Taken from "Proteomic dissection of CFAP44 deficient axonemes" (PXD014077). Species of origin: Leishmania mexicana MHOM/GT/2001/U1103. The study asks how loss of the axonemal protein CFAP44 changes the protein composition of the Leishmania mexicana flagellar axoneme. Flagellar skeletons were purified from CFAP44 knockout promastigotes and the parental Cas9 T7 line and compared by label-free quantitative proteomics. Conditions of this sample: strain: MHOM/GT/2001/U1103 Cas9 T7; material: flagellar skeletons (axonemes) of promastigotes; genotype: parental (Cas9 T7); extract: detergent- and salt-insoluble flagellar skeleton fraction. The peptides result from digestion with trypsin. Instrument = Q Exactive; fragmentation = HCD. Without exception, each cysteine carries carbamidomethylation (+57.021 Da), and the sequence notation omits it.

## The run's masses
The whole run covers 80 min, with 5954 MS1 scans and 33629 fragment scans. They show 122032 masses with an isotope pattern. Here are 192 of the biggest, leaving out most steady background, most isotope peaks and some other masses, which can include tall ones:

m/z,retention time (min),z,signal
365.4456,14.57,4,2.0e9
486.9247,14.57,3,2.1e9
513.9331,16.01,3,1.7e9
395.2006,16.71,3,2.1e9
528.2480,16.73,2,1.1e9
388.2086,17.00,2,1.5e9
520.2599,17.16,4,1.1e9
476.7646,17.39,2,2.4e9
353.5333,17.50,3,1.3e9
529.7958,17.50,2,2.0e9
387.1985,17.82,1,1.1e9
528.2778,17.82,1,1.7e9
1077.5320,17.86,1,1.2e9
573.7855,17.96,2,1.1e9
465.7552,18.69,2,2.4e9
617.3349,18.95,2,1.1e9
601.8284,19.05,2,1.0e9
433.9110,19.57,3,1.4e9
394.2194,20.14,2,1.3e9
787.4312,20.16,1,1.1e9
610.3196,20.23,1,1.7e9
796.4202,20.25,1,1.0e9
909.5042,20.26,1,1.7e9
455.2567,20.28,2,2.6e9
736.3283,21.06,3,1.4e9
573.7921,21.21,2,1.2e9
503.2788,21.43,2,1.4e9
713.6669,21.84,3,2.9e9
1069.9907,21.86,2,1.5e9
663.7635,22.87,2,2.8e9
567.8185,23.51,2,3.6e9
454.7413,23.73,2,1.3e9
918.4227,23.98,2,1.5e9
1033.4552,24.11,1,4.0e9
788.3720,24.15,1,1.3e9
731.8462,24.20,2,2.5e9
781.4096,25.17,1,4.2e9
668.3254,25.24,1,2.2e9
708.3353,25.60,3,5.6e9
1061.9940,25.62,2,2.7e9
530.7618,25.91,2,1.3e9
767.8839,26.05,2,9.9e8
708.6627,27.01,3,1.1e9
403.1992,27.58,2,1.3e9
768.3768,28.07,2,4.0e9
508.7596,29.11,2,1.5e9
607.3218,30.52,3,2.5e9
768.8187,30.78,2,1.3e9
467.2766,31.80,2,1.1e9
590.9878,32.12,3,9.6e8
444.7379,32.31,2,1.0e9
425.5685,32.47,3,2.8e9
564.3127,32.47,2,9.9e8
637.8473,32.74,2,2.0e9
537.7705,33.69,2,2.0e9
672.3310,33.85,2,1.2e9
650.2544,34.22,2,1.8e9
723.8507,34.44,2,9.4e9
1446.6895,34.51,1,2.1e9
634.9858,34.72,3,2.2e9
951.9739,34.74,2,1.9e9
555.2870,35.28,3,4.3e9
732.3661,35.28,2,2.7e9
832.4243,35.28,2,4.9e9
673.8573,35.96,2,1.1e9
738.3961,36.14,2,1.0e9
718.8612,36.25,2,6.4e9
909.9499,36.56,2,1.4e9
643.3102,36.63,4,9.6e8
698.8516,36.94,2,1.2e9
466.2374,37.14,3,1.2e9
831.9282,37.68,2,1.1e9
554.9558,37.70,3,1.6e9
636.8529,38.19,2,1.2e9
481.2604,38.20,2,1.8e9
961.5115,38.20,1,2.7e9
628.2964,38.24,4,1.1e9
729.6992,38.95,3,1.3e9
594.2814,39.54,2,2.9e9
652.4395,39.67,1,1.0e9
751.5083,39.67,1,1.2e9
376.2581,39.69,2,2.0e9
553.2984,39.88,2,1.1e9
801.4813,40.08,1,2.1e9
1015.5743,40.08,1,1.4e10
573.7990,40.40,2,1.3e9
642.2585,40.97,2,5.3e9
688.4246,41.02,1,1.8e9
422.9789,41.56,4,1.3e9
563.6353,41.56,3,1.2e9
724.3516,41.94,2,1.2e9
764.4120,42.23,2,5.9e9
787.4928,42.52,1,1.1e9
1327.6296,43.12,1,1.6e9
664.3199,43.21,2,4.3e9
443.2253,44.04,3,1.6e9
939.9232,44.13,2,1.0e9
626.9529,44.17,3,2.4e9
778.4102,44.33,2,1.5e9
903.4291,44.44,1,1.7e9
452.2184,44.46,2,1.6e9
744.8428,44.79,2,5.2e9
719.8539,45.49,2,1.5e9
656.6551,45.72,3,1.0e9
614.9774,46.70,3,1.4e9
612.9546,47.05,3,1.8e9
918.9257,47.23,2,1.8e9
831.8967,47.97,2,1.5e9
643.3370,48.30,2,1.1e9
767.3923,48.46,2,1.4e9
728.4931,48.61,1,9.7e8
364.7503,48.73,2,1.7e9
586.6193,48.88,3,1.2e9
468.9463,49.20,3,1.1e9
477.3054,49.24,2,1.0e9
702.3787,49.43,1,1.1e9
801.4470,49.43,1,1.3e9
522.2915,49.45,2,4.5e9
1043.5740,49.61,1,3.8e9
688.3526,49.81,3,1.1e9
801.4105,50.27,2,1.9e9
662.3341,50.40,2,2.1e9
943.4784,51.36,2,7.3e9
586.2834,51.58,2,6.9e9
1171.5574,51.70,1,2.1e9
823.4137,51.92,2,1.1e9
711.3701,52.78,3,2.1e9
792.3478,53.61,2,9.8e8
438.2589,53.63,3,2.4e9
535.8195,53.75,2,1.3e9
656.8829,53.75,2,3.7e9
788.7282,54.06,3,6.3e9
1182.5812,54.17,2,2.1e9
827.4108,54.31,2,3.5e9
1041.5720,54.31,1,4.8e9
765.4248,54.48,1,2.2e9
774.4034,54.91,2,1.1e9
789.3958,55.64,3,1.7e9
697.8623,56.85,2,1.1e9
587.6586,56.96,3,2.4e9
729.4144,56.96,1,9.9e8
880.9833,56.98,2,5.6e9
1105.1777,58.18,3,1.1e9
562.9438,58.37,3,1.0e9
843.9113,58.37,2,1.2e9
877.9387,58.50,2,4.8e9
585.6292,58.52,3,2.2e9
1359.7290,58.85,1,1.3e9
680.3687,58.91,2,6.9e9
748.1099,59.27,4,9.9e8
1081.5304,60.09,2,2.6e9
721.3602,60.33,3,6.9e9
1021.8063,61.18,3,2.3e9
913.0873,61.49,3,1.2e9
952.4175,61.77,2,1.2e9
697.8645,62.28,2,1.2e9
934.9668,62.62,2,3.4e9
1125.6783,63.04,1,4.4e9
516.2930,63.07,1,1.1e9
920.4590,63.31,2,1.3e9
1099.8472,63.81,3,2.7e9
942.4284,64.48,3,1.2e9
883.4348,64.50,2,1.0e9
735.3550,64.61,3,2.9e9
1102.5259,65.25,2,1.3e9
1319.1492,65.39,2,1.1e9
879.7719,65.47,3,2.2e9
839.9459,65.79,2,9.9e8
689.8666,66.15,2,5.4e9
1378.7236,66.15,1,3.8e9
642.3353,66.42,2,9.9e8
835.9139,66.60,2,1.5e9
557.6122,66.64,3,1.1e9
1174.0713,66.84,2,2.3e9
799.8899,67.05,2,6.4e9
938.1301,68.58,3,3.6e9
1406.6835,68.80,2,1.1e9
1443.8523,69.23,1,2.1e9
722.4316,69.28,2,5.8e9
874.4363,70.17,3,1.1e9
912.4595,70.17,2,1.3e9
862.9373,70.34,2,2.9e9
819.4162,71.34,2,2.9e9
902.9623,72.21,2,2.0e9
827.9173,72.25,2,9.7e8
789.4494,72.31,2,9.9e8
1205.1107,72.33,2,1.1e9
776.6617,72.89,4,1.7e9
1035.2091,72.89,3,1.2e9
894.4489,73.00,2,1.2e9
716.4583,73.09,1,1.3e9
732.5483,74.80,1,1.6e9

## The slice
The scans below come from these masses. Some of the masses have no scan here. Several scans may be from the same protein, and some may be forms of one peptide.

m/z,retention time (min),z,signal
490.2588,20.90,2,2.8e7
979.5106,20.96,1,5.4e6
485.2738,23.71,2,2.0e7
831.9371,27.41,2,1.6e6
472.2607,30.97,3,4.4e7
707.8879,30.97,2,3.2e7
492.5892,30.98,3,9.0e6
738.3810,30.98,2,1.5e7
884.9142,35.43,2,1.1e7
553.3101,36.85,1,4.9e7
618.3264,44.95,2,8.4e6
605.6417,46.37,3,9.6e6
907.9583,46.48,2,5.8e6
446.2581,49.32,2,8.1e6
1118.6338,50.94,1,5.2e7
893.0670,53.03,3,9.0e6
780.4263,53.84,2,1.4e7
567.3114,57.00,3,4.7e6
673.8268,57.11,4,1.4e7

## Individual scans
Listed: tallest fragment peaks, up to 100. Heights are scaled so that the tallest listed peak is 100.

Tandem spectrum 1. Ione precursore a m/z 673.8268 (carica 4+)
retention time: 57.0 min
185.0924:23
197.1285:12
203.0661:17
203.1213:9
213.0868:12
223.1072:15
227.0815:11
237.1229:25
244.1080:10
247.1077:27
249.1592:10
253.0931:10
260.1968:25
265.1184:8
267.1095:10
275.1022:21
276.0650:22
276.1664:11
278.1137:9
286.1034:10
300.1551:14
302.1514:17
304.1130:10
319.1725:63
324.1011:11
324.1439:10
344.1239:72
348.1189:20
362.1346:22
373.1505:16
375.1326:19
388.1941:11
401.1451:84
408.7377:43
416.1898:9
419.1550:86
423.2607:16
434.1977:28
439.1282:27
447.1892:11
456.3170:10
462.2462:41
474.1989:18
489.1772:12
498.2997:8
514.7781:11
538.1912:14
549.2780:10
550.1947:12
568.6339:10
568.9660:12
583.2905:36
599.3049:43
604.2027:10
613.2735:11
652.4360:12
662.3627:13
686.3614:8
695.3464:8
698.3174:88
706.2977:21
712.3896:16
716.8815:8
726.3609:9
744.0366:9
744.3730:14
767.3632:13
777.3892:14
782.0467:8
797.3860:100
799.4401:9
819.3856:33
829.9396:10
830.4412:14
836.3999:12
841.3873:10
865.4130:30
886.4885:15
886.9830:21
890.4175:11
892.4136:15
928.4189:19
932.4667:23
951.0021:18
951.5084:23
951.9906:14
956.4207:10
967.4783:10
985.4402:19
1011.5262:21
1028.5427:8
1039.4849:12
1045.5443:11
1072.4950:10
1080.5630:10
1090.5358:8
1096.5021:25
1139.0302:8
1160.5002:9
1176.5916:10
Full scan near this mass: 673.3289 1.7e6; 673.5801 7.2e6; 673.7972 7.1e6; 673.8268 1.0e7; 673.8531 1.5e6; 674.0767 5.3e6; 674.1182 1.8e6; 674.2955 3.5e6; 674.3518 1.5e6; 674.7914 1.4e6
Ion assignments: {"276.1664": "y2", "462.2462": "y3", "599.3049": "y4", "300.1551": "y4 2+", "712.3896": "y5", "829.9396": "y13 2+", "886.4885": "y14 2+", "951.0021": "y15 2+", "203.0661": "b2", "304.1130": "b3", "286.1034": "b3-H2O", "830.4412": "y13 2+ iso1", "886.9830": "y14 2+ iso1", "951.5084": "y15 2+ iso1"}
Leading candidate: SDTYADHELVQRYEATVIHWTR as its M+2 isotope
How sure: 0.70
Competing matches: SDTYADHELVQ(deam)RYEATVIHWTR as its M+1 isotope, probability 0.20
The extra dalton could be deamidation or an isotope peak.
Source protein: Dynein heavy chain (LMXM_23_1310, E9AWF1)

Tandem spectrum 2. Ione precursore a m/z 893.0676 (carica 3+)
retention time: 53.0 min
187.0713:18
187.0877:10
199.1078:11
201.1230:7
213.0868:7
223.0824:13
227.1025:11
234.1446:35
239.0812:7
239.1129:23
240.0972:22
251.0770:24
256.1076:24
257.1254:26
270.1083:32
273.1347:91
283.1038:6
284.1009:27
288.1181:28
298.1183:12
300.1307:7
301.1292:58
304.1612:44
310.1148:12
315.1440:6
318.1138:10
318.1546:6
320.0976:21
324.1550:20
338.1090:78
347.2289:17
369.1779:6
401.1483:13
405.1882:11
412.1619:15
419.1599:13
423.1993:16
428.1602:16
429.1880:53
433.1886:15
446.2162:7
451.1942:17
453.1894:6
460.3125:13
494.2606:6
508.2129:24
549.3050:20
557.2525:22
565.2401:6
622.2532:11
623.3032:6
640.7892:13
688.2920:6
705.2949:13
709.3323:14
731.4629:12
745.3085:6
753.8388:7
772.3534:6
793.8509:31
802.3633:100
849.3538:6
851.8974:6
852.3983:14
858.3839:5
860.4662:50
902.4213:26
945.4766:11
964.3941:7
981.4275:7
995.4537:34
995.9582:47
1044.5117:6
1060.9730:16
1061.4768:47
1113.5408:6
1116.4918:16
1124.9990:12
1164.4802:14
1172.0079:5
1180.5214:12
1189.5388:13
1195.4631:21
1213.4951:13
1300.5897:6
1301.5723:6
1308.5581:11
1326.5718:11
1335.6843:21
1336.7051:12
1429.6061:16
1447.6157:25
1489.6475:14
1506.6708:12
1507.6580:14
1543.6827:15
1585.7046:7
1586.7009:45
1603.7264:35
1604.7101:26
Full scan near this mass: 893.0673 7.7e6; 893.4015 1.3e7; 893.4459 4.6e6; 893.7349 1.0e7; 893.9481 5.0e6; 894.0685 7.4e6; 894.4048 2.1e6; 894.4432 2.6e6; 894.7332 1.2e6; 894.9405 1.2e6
Ion assignments: {"304.1612": "y2", "981.4275": "y7", "640.7892": "y10 2+", "1506.6708": "y12", "753.8388": "y12 2+", "1603.7264": "y13", "802.3633": "y13 2+", "851.8974": "y14 2+", "902.4213": "y15 2+", "995.4537": "y17 2+", "1060.9730": "y18 2+", "1124.9990": "y19 2+", "301.1292": "b2", "429.1880": "b3", "688.2920": "b5", "745.3085": "b6", "964.3941": "y7-NH3", "1164.4802": "y9-NH3", "1489.6475": "y12-NH3", "1585.7046": "y13-H2O", "1586.7009": "y13-NH3", "793.8509": "y13-NH3 2+", "1116.4918": "y19-NH3 2+", "1180.5214": "y20-NH3 2+", "284.1009": "b2-NH3", "412.1619": "b3-NH3", "273.1347": "a2", "270.1083": "GET-H2O internal", "288.1181": "GET internal", "318.1138": "MGE internal", "324.1550": "PPE internal", "419.1599": "MGET internal", "494.2606": "PPEVA internal", "623.3032": "PPEVAE internal", "995.9582": "y17 2+ iso1"}
Leading candidate: NWQQMGETVPPEVAEMCTREER
How sure: 0.99
Source protein: Dynein heavy chain (LMXM_23_1310, E9AWF1)

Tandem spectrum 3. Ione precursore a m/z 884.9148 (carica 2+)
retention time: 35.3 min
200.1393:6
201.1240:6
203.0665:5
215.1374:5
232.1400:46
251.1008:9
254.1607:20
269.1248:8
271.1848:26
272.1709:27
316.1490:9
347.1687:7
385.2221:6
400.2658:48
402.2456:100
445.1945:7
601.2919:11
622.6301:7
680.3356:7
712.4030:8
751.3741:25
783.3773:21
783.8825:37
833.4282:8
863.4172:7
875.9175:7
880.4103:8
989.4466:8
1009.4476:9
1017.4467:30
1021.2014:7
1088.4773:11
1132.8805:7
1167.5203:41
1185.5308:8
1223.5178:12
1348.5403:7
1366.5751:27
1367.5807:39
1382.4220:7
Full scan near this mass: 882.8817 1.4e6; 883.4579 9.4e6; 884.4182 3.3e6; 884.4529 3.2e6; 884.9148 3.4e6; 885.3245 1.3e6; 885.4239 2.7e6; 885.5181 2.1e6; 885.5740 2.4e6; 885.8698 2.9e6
Ion assignments: {"402.2456": "y3", "680.3356": "y5", "751.3741": "y6", "880.4103": "y7", "1009.4476": "y8", "1167.5203": "y10", "783.3773": "y13 2+", "203.0665": "b2", "316.1490": "b3", "445.1945": "b4", "601.2919": "b5", "1017.4467": "b9", "1088.4773": "b10", "1366.5751": "b12", "385.2221": "y3-NH3", "1348.5403": "b12-H2O", "989.4466": "a9", "783.8825": "y13 2+ iso1", "1367.5807": "b12 iso1"}
Leading candidate: SDIERGTEEAYDNLR as its M+1 isotope
How sure: 0.99
Source protein: Dynein heavy chain (LMXM_23_1310, E9AWF1)

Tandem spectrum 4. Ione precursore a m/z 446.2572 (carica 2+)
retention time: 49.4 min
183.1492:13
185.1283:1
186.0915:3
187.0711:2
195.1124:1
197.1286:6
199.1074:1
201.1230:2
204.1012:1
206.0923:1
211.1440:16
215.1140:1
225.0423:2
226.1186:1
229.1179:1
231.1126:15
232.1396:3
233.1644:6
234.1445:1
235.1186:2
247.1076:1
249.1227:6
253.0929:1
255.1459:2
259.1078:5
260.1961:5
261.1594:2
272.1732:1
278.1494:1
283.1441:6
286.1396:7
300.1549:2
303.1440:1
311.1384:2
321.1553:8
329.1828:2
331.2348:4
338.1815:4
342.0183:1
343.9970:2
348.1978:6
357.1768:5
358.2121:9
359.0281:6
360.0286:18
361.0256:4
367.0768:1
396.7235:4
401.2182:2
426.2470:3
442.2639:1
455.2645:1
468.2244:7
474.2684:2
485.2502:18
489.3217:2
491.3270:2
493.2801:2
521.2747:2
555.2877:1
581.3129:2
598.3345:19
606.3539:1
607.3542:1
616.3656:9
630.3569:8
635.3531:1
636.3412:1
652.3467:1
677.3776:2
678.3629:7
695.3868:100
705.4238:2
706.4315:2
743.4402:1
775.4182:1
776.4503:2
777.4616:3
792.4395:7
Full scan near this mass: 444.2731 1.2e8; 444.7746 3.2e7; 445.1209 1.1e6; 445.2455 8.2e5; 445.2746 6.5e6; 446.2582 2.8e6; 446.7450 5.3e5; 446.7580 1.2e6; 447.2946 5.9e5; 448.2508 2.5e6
Ion assignments: {"338.1815": "y2", "485.2502": "y3", "598.3345": "y4", "695.3868": "y5", "348.1978": "y5 2+", "792.4395": "y6", "396.7235": "y6 2+", "197.1286": "b2", "321.1553": "y2-NH3", "468.2244": "y3-NH3", "581.3129": "y4-NH3", "678.3629": "y5-NH3", "775.4182": "y6-NH3", "183.1492": "PL-CO internal", "195.1124": "PP internal", "211.1440": "PL internal", "233.1644": "LF-CO internal", "261.1594": "LF internal", "283.1441": "FY-CO internal", "311.1384": "FY internal", "358.2121": "PLF internal", "455.2645": "PPLF internal", "521.2747": "PLFY internal"}
Leading candidate: VPPLFYR
How sure: 0.99
Source protein: Dynein heavy chain (LMXM_23_1310, E9AWF1)

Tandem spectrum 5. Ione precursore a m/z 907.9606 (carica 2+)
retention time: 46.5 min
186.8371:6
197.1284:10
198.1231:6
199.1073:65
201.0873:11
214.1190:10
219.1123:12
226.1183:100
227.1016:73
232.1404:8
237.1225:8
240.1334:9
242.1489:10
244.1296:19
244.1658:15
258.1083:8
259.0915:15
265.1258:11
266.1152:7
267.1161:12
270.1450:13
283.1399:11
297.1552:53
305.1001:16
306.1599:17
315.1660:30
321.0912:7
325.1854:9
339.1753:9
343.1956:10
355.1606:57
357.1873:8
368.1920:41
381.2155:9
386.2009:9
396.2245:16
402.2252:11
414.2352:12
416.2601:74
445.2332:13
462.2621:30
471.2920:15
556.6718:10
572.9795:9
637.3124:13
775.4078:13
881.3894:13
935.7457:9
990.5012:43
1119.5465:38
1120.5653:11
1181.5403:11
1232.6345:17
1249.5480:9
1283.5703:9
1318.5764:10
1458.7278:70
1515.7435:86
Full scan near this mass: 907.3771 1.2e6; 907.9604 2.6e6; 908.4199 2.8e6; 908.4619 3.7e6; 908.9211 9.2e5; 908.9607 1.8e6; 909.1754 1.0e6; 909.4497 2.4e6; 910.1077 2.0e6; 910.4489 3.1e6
Ion assignments: {"416.2601": "y3", "775.4078": "y6", "990.5012": "y8", "1119.5465": "y9", "1232.6345": "y10", "1458.7278": "y12", "1515.7435": "y13", "357.1873": "b4", "283.1399": "b3-NH3", "339.1753": "b4-H2O"}
Leading candidate: GNKGPELESQLMDIQR
How sure: 0.90
Source protein: Dynein heavy chain (LMXM_23_1310, E9AWF1)

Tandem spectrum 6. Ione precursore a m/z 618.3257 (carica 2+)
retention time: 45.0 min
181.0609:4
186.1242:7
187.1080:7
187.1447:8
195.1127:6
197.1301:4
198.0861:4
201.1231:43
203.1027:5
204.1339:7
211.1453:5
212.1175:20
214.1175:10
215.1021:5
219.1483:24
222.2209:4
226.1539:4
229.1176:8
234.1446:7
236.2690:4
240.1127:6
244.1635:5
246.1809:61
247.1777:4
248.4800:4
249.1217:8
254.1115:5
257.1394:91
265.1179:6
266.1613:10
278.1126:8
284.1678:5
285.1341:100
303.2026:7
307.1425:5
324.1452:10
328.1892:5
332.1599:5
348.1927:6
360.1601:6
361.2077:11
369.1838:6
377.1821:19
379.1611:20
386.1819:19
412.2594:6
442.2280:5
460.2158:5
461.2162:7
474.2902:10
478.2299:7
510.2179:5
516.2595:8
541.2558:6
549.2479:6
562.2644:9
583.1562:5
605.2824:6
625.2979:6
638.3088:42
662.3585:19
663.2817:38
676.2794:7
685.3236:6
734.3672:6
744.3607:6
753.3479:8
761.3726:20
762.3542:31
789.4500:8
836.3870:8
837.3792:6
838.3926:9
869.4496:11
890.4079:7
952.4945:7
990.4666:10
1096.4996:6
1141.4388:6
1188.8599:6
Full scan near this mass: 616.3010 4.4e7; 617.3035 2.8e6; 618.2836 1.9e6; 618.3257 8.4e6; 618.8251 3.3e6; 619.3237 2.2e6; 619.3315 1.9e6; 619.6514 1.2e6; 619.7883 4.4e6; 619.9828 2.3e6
Ion assignments: {"246.1809": "y2", "361.2077": "y3", "474.2902": "y4", "285.1341": "b2", "386.1819": "b3", "549.2479": "b4", "663.2817": "b5", "762.3542": "b6", "990.4666": "b8", "257.1394": "a2", "377.1821": "YNV internal", "379.1611": "TYN internal", "442.2280": "NVLD internal", "478.2299": "TYNV internal"}
Leading candidate: HFTYNVLDVK
How sure: 0.99
Source protein: Dynein heavy chain (LMXM_23_1310, E9AWF1)

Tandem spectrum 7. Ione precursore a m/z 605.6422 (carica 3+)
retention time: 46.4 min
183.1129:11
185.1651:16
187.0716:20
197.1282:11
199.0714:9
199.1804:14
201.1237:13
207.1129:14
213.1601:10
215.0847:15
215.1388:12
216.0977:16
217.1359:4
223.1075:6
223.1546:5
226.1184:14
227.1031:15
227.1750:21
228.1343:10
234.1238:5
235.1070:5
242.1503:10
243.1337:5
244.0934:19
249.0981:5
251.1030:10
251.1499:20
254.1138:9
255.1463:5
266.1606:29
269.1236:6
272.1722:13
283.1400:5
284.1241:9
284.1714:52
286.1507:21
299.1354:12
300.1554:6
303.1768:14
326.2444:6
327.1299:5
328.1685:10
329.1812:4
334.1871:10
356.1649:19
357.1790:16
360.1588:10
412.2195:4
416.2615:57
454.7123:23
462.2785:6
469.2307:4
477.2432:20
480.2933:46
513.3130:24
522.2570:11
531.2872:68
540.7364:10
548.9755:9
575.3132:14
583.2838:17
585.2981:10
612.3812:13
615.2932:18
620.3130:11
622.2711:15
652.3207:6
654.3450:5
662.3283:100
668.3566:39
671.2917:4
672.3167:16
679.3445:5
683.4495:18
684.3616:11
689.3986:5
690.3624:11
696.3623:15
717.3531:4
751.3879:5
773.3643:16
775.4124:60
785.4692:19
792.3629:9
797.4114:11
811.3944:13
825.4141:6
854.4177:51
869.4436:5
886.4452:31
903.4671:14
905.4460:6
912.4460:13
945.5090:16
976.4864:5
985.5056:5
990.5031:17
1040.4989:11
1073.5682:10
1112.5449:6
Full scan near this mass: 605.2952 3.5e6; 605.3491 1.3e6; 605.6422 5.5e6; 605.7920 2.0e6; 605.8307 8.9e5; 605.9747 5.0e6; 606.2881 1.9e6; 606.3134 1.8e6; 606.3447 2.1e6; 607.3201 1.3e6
Same neutral mass as scan 5, at another charge and at about the same time. Shared peaks include that scan's y3, y6 and y8.
Ion assignments: {"303.1768": "y2", "416.2615": "y3", "531.2872": "y4", "662.3283": "y5", "775.4124": "y6", "903.4671": "y7", "990.5031": "y8", "583.2838": "b6", "696.3623": "b7", "825.4141": "b8", "912.4460": "b9", "1040.4989": "b10", "286.1507": "y2-NH3", "886.4452": "y7-NH3", "283.1400": "b3-NH3", "679.3445": "b7-NH3", "272.1722": "a3", "797.4114": "a8", "284.1241": "GPE internal", "329.1812": "SQL internal", "357.1790": "DIQ internal", "360.1588": "LMD internal", "412.2195": "KGPE internal", "469.2307": "PELE internal"}
Leading candidate: GNKGPELESQLMDIQR
How sure: 0.99
Source protein: Dynein heavy chain (LMXM_23_1310, E9AWF1)
Apparently also in the isolation window: LIVLTGPPGCGK (2+), giving b2 227.1750, b3 326.2444, y6 615.2932, y7 672.3167, y8 773.3643

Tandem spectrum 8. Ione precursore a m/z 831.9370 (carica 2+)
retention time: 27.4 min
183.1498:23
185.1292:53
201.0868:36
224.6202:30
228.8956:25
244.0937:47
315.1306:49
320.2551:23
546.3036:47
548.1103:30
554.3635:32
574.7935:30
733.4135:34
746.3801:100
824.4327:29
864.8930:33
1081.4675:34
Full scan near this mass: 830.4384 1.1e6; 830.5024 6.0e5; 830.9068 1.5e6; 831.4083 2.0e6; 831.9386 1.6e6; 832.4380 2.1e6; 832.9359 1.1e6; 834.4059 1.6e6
Ion assignments: no assignments
Leading candidate: no confident match

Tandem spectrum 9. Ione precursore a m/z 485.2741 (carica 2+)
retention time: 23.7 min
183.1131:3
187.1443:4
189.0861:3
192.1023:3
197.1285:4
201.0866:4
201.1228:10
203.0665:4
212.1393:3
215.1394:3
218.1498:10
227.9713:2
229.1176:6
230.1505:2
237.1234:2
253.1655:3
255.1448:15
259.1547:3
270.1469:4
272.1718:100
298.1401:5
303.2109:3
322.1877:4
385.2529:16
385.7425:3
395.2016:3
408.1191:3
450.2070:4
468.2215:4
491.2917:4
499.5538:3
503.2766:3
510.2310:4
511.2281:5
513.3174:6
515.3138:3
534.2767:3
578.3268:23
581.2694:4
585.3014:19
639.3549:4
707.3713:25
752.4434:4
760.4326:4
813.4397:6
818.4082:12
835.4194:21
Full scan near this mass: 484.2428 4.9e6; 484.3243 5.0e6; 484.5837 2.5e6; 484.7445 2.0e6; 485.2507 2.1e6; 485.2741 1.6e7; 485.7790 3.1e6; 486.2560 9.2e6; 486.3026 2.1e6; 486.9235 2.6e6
Ion assignments: no assignments
Leading candidate: not identified

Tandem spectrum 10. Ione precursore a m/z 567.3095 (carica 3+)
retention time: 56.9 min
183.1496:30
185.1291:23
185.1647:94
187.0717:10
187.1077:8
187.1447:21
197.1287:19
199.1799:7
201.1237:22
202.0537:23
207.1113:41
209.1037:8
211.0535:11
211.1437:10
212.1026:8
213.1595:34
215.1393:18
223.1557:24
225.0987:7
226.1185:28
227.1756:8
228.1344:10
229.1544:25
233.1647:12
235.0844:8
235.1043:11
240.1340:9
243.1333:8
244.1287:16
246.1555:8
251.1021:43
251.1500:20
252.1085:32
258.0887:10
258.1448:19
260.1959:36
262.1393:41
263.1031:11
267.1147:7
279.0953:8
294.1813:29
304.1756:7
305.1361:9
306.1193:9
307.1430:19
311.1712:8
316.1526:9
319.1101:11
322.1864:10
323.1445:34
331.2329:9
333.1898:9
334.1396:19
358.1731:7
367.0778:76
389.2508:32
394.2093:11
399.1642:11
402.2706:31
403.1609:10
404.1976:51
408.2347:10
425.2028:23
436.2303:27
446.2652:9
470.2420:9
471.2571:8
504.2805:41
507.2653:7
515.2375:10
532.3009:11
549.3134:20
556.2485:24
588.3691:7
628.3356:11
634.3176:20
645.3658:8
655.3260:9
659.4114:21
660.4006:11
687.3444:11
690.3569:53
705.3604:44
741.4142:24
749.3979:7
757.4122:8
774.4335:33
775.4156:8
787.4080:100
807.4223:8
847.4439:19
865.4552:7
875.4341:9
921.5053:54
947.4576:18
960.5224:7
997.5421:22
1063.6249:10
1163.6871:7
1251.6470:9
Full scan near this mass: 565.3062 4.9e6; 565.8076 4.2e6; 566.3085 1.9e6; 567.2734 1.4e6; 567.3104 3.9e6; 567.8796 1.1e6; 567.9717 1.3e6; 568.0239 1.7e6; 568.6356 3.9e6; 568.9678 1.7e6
Ion assignments: no assignments
Leading candidate: unassigned
Several fragments fit a peptide of similar m/z: VLFDASVAALK (2+), giving b2 213.1595, y2 260.1959, y3 331.2329, y4 402.2706, y6 588.3691, y7 659.4114, y8 774.4335, y9 921.5053

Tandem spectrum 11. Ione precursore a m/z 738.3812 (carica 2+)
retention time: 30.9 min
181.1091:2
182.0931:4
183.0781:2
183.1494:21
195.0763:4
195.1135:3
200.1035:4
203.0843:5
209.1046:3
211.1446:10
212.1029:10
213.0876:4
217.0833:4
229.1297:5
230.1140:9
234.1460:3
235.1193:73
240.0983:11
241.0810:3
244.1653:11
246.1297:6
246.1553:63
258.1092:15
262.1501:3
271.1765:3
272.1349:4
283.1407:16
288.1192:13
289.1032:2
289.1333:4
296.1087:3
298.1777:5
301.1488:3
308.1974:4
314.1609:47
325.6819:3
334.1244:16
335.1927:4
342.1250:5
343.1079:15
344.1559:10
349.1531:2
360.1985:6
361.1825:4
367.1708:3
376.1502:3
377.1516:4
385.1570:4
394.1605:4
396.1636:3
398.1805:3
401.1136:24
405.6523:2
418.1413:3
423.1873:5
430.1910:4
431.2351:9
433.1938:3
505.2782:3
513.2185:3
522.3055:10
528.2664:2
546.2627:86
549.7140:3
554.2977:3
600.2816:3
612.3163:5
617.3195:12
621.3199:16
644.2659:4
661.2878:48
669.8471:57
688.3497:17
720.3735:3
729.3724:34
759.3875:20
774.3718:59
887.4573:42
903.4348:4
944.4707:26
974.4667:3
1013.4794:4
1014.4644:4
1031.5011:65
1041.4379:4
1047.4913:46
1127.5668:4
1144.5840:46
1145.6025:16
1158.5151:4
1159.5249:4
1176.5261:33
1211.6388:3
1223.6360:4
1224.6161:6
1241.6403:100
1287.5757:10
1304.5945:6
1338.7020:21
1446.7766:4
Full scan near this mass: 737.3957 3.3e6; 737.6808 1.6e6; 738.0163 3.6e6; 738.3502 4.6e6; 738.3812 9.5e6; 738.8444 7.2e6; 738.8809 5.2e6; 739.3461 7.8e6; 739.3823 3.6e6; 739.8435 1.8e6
Ion assignments: {"360.1985": "y3", "431.2351": "y4", "617.3195": "y5", "688.3497": "y6", "759.3875": "y7", "887.4573": "y8", "944.4707": "y9", "1031.5011": "y10", "1144.5840": "y11", "1241.6403": "y12", "621.3199": "y12 2+", "1338.7020": "y13", "669.8471": "y13 2+", "235.1193": "b2", "272.1349": "y2-NH3", "600.2816": "y5-NH3", "1013.4794": "y10-H2O", "1014.4644": "y10-NH3", "1127.5668": "y11-NH3", "1223.6360": "y12-H2O", "1224.6161": "y12-NH3", "612.3163": "y12-H2O 2+", "314.1609": "b3-H2O", "729.3724": "precursor-H2O 2+", "183.1494": "PL-CO internal", "195.1135": "PP internal", "200.1035": "QA internal", "211.1446": "PL internal", "298.1777": "PLS internal", "308.1974": "PPL internal", "344.1559": "SGQA internal"}
Leading candidate: HPPLSGQAAWAANR
How sure: 0.99
Source protein: Dynein heavy chain (LMXM_23_1310, E9AWF1)
Apparently also in the isolation window: ATQECLLDGQDAR (2+), giving y2 246.1553, b3 301.1488, y3 361.1825, b4 430.1910, y5 546.2627, y6 661.2878, y7 774.3718, y9 1047.4913, y10 1176.5261, y11 1304.5945

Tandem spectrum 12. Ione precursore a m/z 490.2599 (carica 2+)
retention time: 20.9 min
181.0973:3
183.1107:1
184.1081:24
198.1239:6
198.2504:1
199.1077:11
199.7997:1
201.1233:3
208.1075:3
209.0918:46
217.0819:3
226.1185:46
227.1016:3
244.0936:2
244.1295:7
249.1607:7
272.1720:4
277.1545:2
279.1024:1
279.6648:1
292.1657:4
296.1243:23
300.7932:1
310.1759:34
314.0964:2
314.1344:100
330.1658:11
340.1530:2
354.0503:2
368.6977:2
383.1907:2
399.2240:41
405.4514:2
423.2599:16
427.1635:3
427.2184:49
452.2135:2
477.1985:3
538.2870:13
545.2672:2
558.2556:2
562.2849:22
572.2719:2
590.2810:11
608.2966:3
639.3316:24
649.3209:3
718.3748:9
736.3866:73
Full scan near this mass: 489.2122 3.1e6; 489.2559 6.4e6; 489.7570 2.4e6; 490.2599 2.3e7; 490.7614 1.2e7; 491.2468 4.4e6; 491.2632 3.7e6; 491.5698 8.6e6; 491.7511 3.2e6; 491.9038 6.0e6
Ion assignments: {"310.1759": "y2", "423.2599": "y3", "538.2870": "y4", "639.3316": "y5", "736.3866": "y6", "368.6977": "y6 2+", "244.1295": "b2", "292.1657": "y2-H2O", "718.3748": "y6-H2O", "226.1185": "b2-H2O", "227.1016": "b2-NH3", "296.1243": "PTD-H2O internal", "314.1344": "PTD internal", "330.1658": "TDL internal", "427.2184": "PTDL internal", "590.2810": "PTDLY internal"}
Leading candidate: DKPTDLYK
How sure: 0.99
Source protein: EF-hand domain-containing protein (LMXM_09_1530, E9AN06)

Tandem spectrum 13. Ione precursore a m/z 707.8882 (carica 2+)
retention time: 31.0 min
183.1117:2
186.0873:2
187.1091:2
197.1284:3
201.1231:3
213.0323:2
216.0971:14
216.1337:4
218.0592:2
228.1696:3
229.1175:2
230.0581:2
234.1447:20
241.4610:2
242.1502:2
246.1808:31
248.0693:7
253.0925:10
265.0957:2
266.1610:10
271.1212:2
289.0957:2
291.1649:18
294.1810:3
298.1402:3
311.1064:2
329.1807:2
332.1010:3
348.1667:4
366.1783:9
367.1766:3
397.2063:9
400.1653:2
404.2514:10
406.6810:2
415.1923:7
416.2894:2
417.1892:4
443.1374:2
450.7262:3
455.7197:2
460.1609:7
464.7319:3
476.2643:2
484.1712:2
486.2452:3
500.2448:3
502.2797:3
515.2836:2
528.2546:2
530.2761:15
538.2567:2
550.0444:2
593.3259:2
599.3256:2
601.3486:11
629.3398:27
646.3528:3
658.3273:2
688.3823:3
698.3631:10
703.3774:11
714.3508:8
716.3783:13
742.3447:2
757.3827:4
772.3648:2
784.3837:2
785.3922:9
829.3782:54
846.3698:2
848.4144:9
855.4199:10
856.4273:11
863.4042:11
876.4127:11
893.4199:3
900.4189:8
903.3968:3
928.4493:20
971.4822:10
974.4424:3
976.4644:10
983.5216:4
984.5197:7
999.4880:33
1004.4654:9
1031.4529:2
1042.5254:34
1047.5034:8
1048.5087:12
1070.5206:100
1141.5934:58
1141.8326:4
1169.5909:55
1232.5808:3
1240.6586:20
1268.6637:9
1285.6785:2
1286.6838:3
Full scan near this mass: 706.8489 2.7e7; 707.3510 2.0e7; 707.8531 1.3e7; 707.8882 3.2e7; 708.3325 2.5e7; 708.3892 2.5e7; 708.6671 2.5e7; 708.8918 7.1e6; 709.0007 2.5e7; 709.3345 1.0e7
Ion assignments: {"246.1808": "y2", "416.2894": "y4", "216.0971": "b2", "329.1807": "b3", "599.3256": "b5", "714.3508": "b6", "829.3782": "b7", "415.1923": "b7 2+", "928.4493": "b8", "464.7319": "b8 2+", "999.4880": "b9", "500.2448": "b9 2+", "1070.5206": "b10", "1169.5909": "b11", "1268.6637": "b12", "228.1696": "y2-H2O", "406.6810": "b7-NH3 2+", "455.7197": "b8-H2O 2+", "971.4822": "a9", "1042.5254": "a10", "1141.5934": "a11", "1240.6586": "a12", "242.1502": "VAA internal"}
Leading candidate: SQLNRDDVAAVVK
How sure: 0.99
Source protein: Dynein heavy chain (LMXM_23_1310, E9AWF1)
Apparently also in the isolation window: MREIVSCQAGQCGNQIGSK (3+), giving y2 234.1447, y3 291.1649, y4 404.2514, b3 417.1892, b4 530.2761, b5 629.3398, y6 646.3528, b6 716.3783, y8 863.4042, b8 1004.4654

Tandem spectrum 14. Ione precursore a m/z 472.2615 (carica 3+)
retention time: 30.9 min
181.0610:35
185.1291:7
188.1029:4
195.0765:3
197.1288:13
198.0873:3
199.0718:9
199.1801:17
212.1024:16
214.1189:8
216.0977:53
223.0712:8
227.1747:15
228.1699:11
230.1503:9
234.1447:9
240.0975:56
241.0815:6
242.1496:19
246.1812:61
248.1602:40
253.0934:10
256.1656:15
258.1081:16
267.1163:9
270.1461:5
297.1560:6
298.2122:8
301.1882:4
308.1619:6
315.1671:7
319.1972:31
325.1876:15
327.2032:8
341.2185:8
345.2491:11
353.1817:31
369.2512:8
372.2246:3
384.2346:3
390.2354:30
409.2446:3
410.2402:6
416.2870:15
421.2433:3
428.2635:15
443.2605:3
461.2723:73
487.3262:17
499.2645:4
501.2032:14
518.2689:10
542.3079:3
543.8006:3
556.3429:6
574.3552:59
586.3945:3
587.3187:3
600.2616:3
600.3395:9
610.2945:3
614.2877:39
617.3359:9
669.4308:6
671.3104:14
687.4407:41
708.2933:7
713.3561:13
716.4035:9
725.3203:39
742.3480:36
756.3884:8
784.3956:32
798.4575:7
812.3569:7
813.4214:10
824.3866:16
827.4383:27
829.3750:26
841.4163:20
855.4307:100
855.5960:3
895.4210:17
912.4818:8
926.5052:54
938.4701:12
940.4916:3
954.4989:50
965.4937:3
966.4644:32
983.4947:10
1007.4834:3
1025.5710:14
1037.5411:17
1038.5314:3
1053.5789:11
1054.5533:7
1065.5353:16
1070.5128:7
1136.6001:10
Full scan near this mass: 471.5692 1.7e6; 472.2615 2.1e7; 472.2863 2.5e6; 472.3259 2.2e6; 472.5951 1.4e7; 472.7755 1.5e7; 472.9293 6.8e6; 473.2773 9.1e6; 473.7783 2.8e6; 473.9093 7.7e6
The same neutral mass as scan 13, at another charge and at about the same time. The peaks in common include scan 13's b2, b7, b10, y2 and y4.
Ion assignments: {"246.1812": "y2", "345.2491": "y3", "416.2870": "y4", "487.3262": "y5", "586.3945": "y6", "543.8006": "y10 2+", "600.3395": "y11 2+", "216.0977": "b2", "829.3750": "b7", "1070.5128": "b10", "228.1699": "y2-H2O", "198.0873": "b2-H2O", "199.0718": "b2-NH3", "812.3569": "b7-NH3", "188.1029": "a2", "301.1882": "a3"}
Leading candidate: SQLNRDDVAAVVK
How sure: 0.90
Source protein: Dynein heavy chain (LMXM_23_1310, E9AWF1)
Apparently also in the isolation window: EQLLAAATK (2+), giving y2 248.1602, b2 258.1081, y3 319.1972, y4 390.2354, y5 461.2723, y6 574.3552, y7 687.4407

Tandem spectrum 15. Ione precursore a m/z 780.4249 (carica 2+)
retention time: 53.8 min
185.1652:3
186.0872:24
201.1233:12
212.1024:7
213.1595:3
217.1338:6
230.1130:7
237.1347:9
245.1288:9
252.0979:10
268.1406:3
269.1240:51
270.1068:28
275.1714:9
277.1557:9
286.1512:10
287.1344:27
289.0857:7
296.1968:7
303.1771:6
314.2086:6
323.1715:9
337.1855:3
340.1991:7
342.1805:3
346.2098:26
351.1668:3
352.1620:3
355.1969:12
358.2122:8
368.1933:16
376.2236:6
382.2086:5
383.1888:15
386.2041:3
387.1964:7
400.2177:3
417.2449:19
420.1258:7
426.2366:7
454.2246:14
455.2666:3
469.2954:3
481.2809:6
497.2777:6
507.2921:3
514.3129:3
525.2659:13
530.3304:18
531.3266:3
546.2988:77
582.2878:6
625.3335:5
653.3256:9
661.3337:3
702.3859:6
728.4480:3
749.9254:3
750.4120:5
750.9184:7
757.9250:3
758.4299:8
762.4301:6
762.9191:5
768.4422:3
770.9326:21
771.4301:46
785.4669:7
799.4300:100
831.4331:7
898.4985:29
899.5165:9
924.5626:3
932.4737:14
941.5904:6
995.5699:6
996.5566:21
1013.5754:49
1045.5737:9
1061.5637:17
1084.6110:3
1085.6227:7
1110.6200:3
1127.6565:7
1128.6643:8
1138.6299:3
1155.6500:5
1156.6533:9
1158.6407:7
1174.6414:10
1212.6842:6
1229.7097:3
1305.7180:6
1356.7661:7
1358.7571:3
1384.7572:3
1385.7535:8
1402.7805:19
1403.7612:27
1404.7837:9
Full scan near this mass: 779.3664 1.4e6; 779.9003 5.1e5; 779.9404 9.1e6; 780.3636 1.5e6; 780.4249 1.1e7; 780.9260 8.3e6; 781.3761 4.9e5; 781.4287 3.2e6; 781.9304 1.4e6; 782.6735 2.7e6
Ion assignments: {"275.1714": "y3", "346.2098": "y4", "417.2449": "y5", "530.3304": "y6", "702.3859": "y8", "799.4300": "y9", "400.2177": "y9 2+", "898.4985": "y10", "1061.5637": "y11", "1174.6414": "y12", "186.0872": "b2", "287.1344": "b3", "386.2041": "b4", "201.1233": "y2-NH3", "1356.7661": "y14-H2O", "269.1240": "b3-H2O", "270.1068": "b3-NH3", "368.1933": "b4-H2O", "481.2809": "b5-H2O", "185.1652": "VL-CO internal", "212.1024": "QT-H2O internal", "213.1595": "VL internal", "230.1130": "QT internal", "277.1557": "LY internal", "296.1968": "TVL-H2O internal", "314.2086": "TVL internal", "376.2236": "VLY internal", "525.2659": "PGDLAA internal"}
Leading candidate: GQTVLYVPGDLAAGAK
How sure: 0.99
Source protein: Dynein heavy chain (LMXM_23_1310, E9AWF1)

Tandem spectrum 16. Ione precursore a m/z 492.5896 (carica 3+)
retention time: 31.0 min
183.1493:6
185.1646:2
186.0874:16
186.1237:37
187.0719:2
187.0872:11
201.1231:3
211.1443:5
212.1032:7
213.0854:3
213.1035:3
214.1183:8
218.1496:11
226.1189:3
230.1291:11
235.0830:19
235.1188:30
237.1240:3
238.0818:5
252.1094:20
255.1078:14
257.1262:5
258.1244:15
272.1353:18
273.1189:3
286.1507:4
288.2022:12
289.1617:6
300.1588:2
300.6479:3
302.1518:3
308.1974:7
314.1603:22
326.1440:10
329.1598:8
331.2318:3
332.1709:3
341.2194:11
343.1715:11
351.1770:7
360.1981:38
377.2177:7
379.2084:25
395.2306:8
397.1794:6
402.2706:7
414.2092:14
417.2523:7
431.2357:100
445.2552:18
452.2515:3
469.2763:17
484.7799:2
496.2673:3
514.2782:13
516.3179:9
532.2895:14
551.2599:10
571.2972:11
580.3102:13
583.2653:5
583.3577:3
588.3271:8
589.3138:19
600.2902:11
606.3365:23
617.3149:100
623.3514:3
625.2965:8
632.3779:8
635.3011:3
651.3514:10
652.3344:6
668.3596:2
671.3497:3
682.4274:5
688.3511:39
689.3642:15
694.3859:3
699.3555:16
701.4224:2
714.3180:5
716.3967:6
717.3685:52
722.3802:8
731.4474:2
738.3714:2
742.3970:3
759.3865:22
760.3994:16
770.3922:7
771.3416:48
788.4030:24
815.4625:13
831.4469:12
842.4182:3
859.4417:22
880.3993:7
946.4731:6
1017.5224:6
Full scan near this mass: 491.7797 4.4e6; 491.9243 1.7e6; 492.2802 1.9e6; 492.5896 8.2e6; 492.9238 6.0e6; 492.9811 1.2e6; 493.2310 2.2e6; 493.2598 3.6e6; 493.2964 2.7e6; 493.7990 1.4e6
Same neutral mass as scan 11, at another charge and at about the same time. The peaks in common include that scan's b2, y3, y4, y5, y6 and y7.
Ion assignments: {"289.1617": "y2", "360.1981": "y3", "431.2357": "y4", "617.3149": "y5", "688.3511": "y6", "759.3865": "y7", "235.1188": "b2", "332.1709": "b3", "445.2552": "b4", "532.2895": "b5", "589.3138": "b6", "717.3685": "b7", "788.4030": "b8", "859.4417": "b9", "272.1353": "y2-NH3", "343.1715": "y3-NH3", "414.2092": "y4-NH3", "600.2902": "y5-NH3", "300.6479": "y5-NH3 2+", "314.1603": "b3-H2O", "514.2782": "b5-H2O", "571.2972": "b6-H2O", "286.1507": "b6-H2O 2+", "699.3555": "b7-H2O", "770.3922": "b8-H2O", "842.4182": "b9-NH3", "831.4469": "a9", "183.1493": "PL-CO internal", "186.0874": "GQ internal", "201.1231": "LS internal", "211.1443": "PL internal", "230.1291": "AW-CO internal", "255.1078": "SGQ-H2O internal", "257.1262": "GQA internal", "258.1244": "AW internal", "273.1189": "SGQ internal", "308.1974": "PPL internal", "329.1598": "AAW internal", "395.2306": "PPLS internal", "452.2515": "PPLSG internal", "580.3102": "PPLSGQ internal"}
Leading candidate: HPPLSGQAAWAANR
How sure: 0.99
Source protein: Dynein heavy chain (LMXM_23_1310, E9AWF1)
Apparently also in the isolation window: NHVGMLLAK (2+), giving y2 218.1496, b2 252.1094, y3 331.2318, b3 351.1770, y6 632.3779, y7 731.4474

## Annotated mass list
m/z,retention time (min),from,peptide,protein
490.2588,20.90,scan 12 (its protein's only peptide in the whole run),DKPTDLYK,EF-hand domain-containing protein (E9AN06) (rests on one peptide)
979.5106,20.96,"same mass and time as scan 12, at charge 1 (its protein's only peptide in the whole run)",DKPTDLYK,EF-hand domain-containing protein (E9AN06) (rests on one peptide)
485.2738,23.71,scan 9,unknown,-
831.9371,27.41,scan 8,unknown,-
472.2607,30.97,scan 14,SQLNRDDVAAVVK,Dynein heavy chain (E9AWF1)
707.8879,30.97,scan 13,SQLNRDDVAAVVK,Dynein heavy chain (E9AWF1)
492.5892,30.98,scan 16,HPPLSGQAAWAANR,Dynein heavy chain (E9AWF1)
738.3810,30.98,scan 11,HPPLSGQAAWAANR,Dynein heavy chain (E9AWF1)
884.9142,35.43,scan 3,SDIERGTEEAYDNLR as its M+1 isotope,Dynein heavy chain (E9AWF1)
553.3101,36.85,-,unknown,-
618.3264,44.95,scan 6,HFTYNVLDVK,Dynein heavy chain (E9AWF1)
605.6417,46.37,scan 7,GNKGPELESQLMDIQR,Dynein heavy chain (E9AWF1)
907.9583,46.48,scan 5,GNKGPELESQLMDIQR,Dynein heavy chain (E9AWF1)
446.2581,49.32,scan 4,VPPLFYR,Dynein heavy chain (E9AWF1)
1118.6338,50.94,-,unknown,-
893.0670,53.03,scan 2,NWQQMGETVPPEVAEMCTREER,Dynein heavy chain (E9AWF1)
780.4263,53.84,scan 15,GQTVLYVPGDLAAGAK,Dynein heavy chain (E9AWF1)
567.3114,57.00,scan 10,unknown,-
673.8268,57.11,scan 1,SDTYADHELVQRYEATVIHWTR as its M+2 isotope (uncertain),Dynein heavy chain (E9AWF1)

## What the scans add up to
- Scans 1, 2, 3, 4, 5, 6, 7, 11, 13, 14, 15 and 16: 9 peptides of Dynein heavy chain (LMXM_23_1310, E9AWF1). These scans cover residues 252-289, 330-342, 361-375, 599-614, 625-634, 722-742 and 840-861 of its 4757 residues.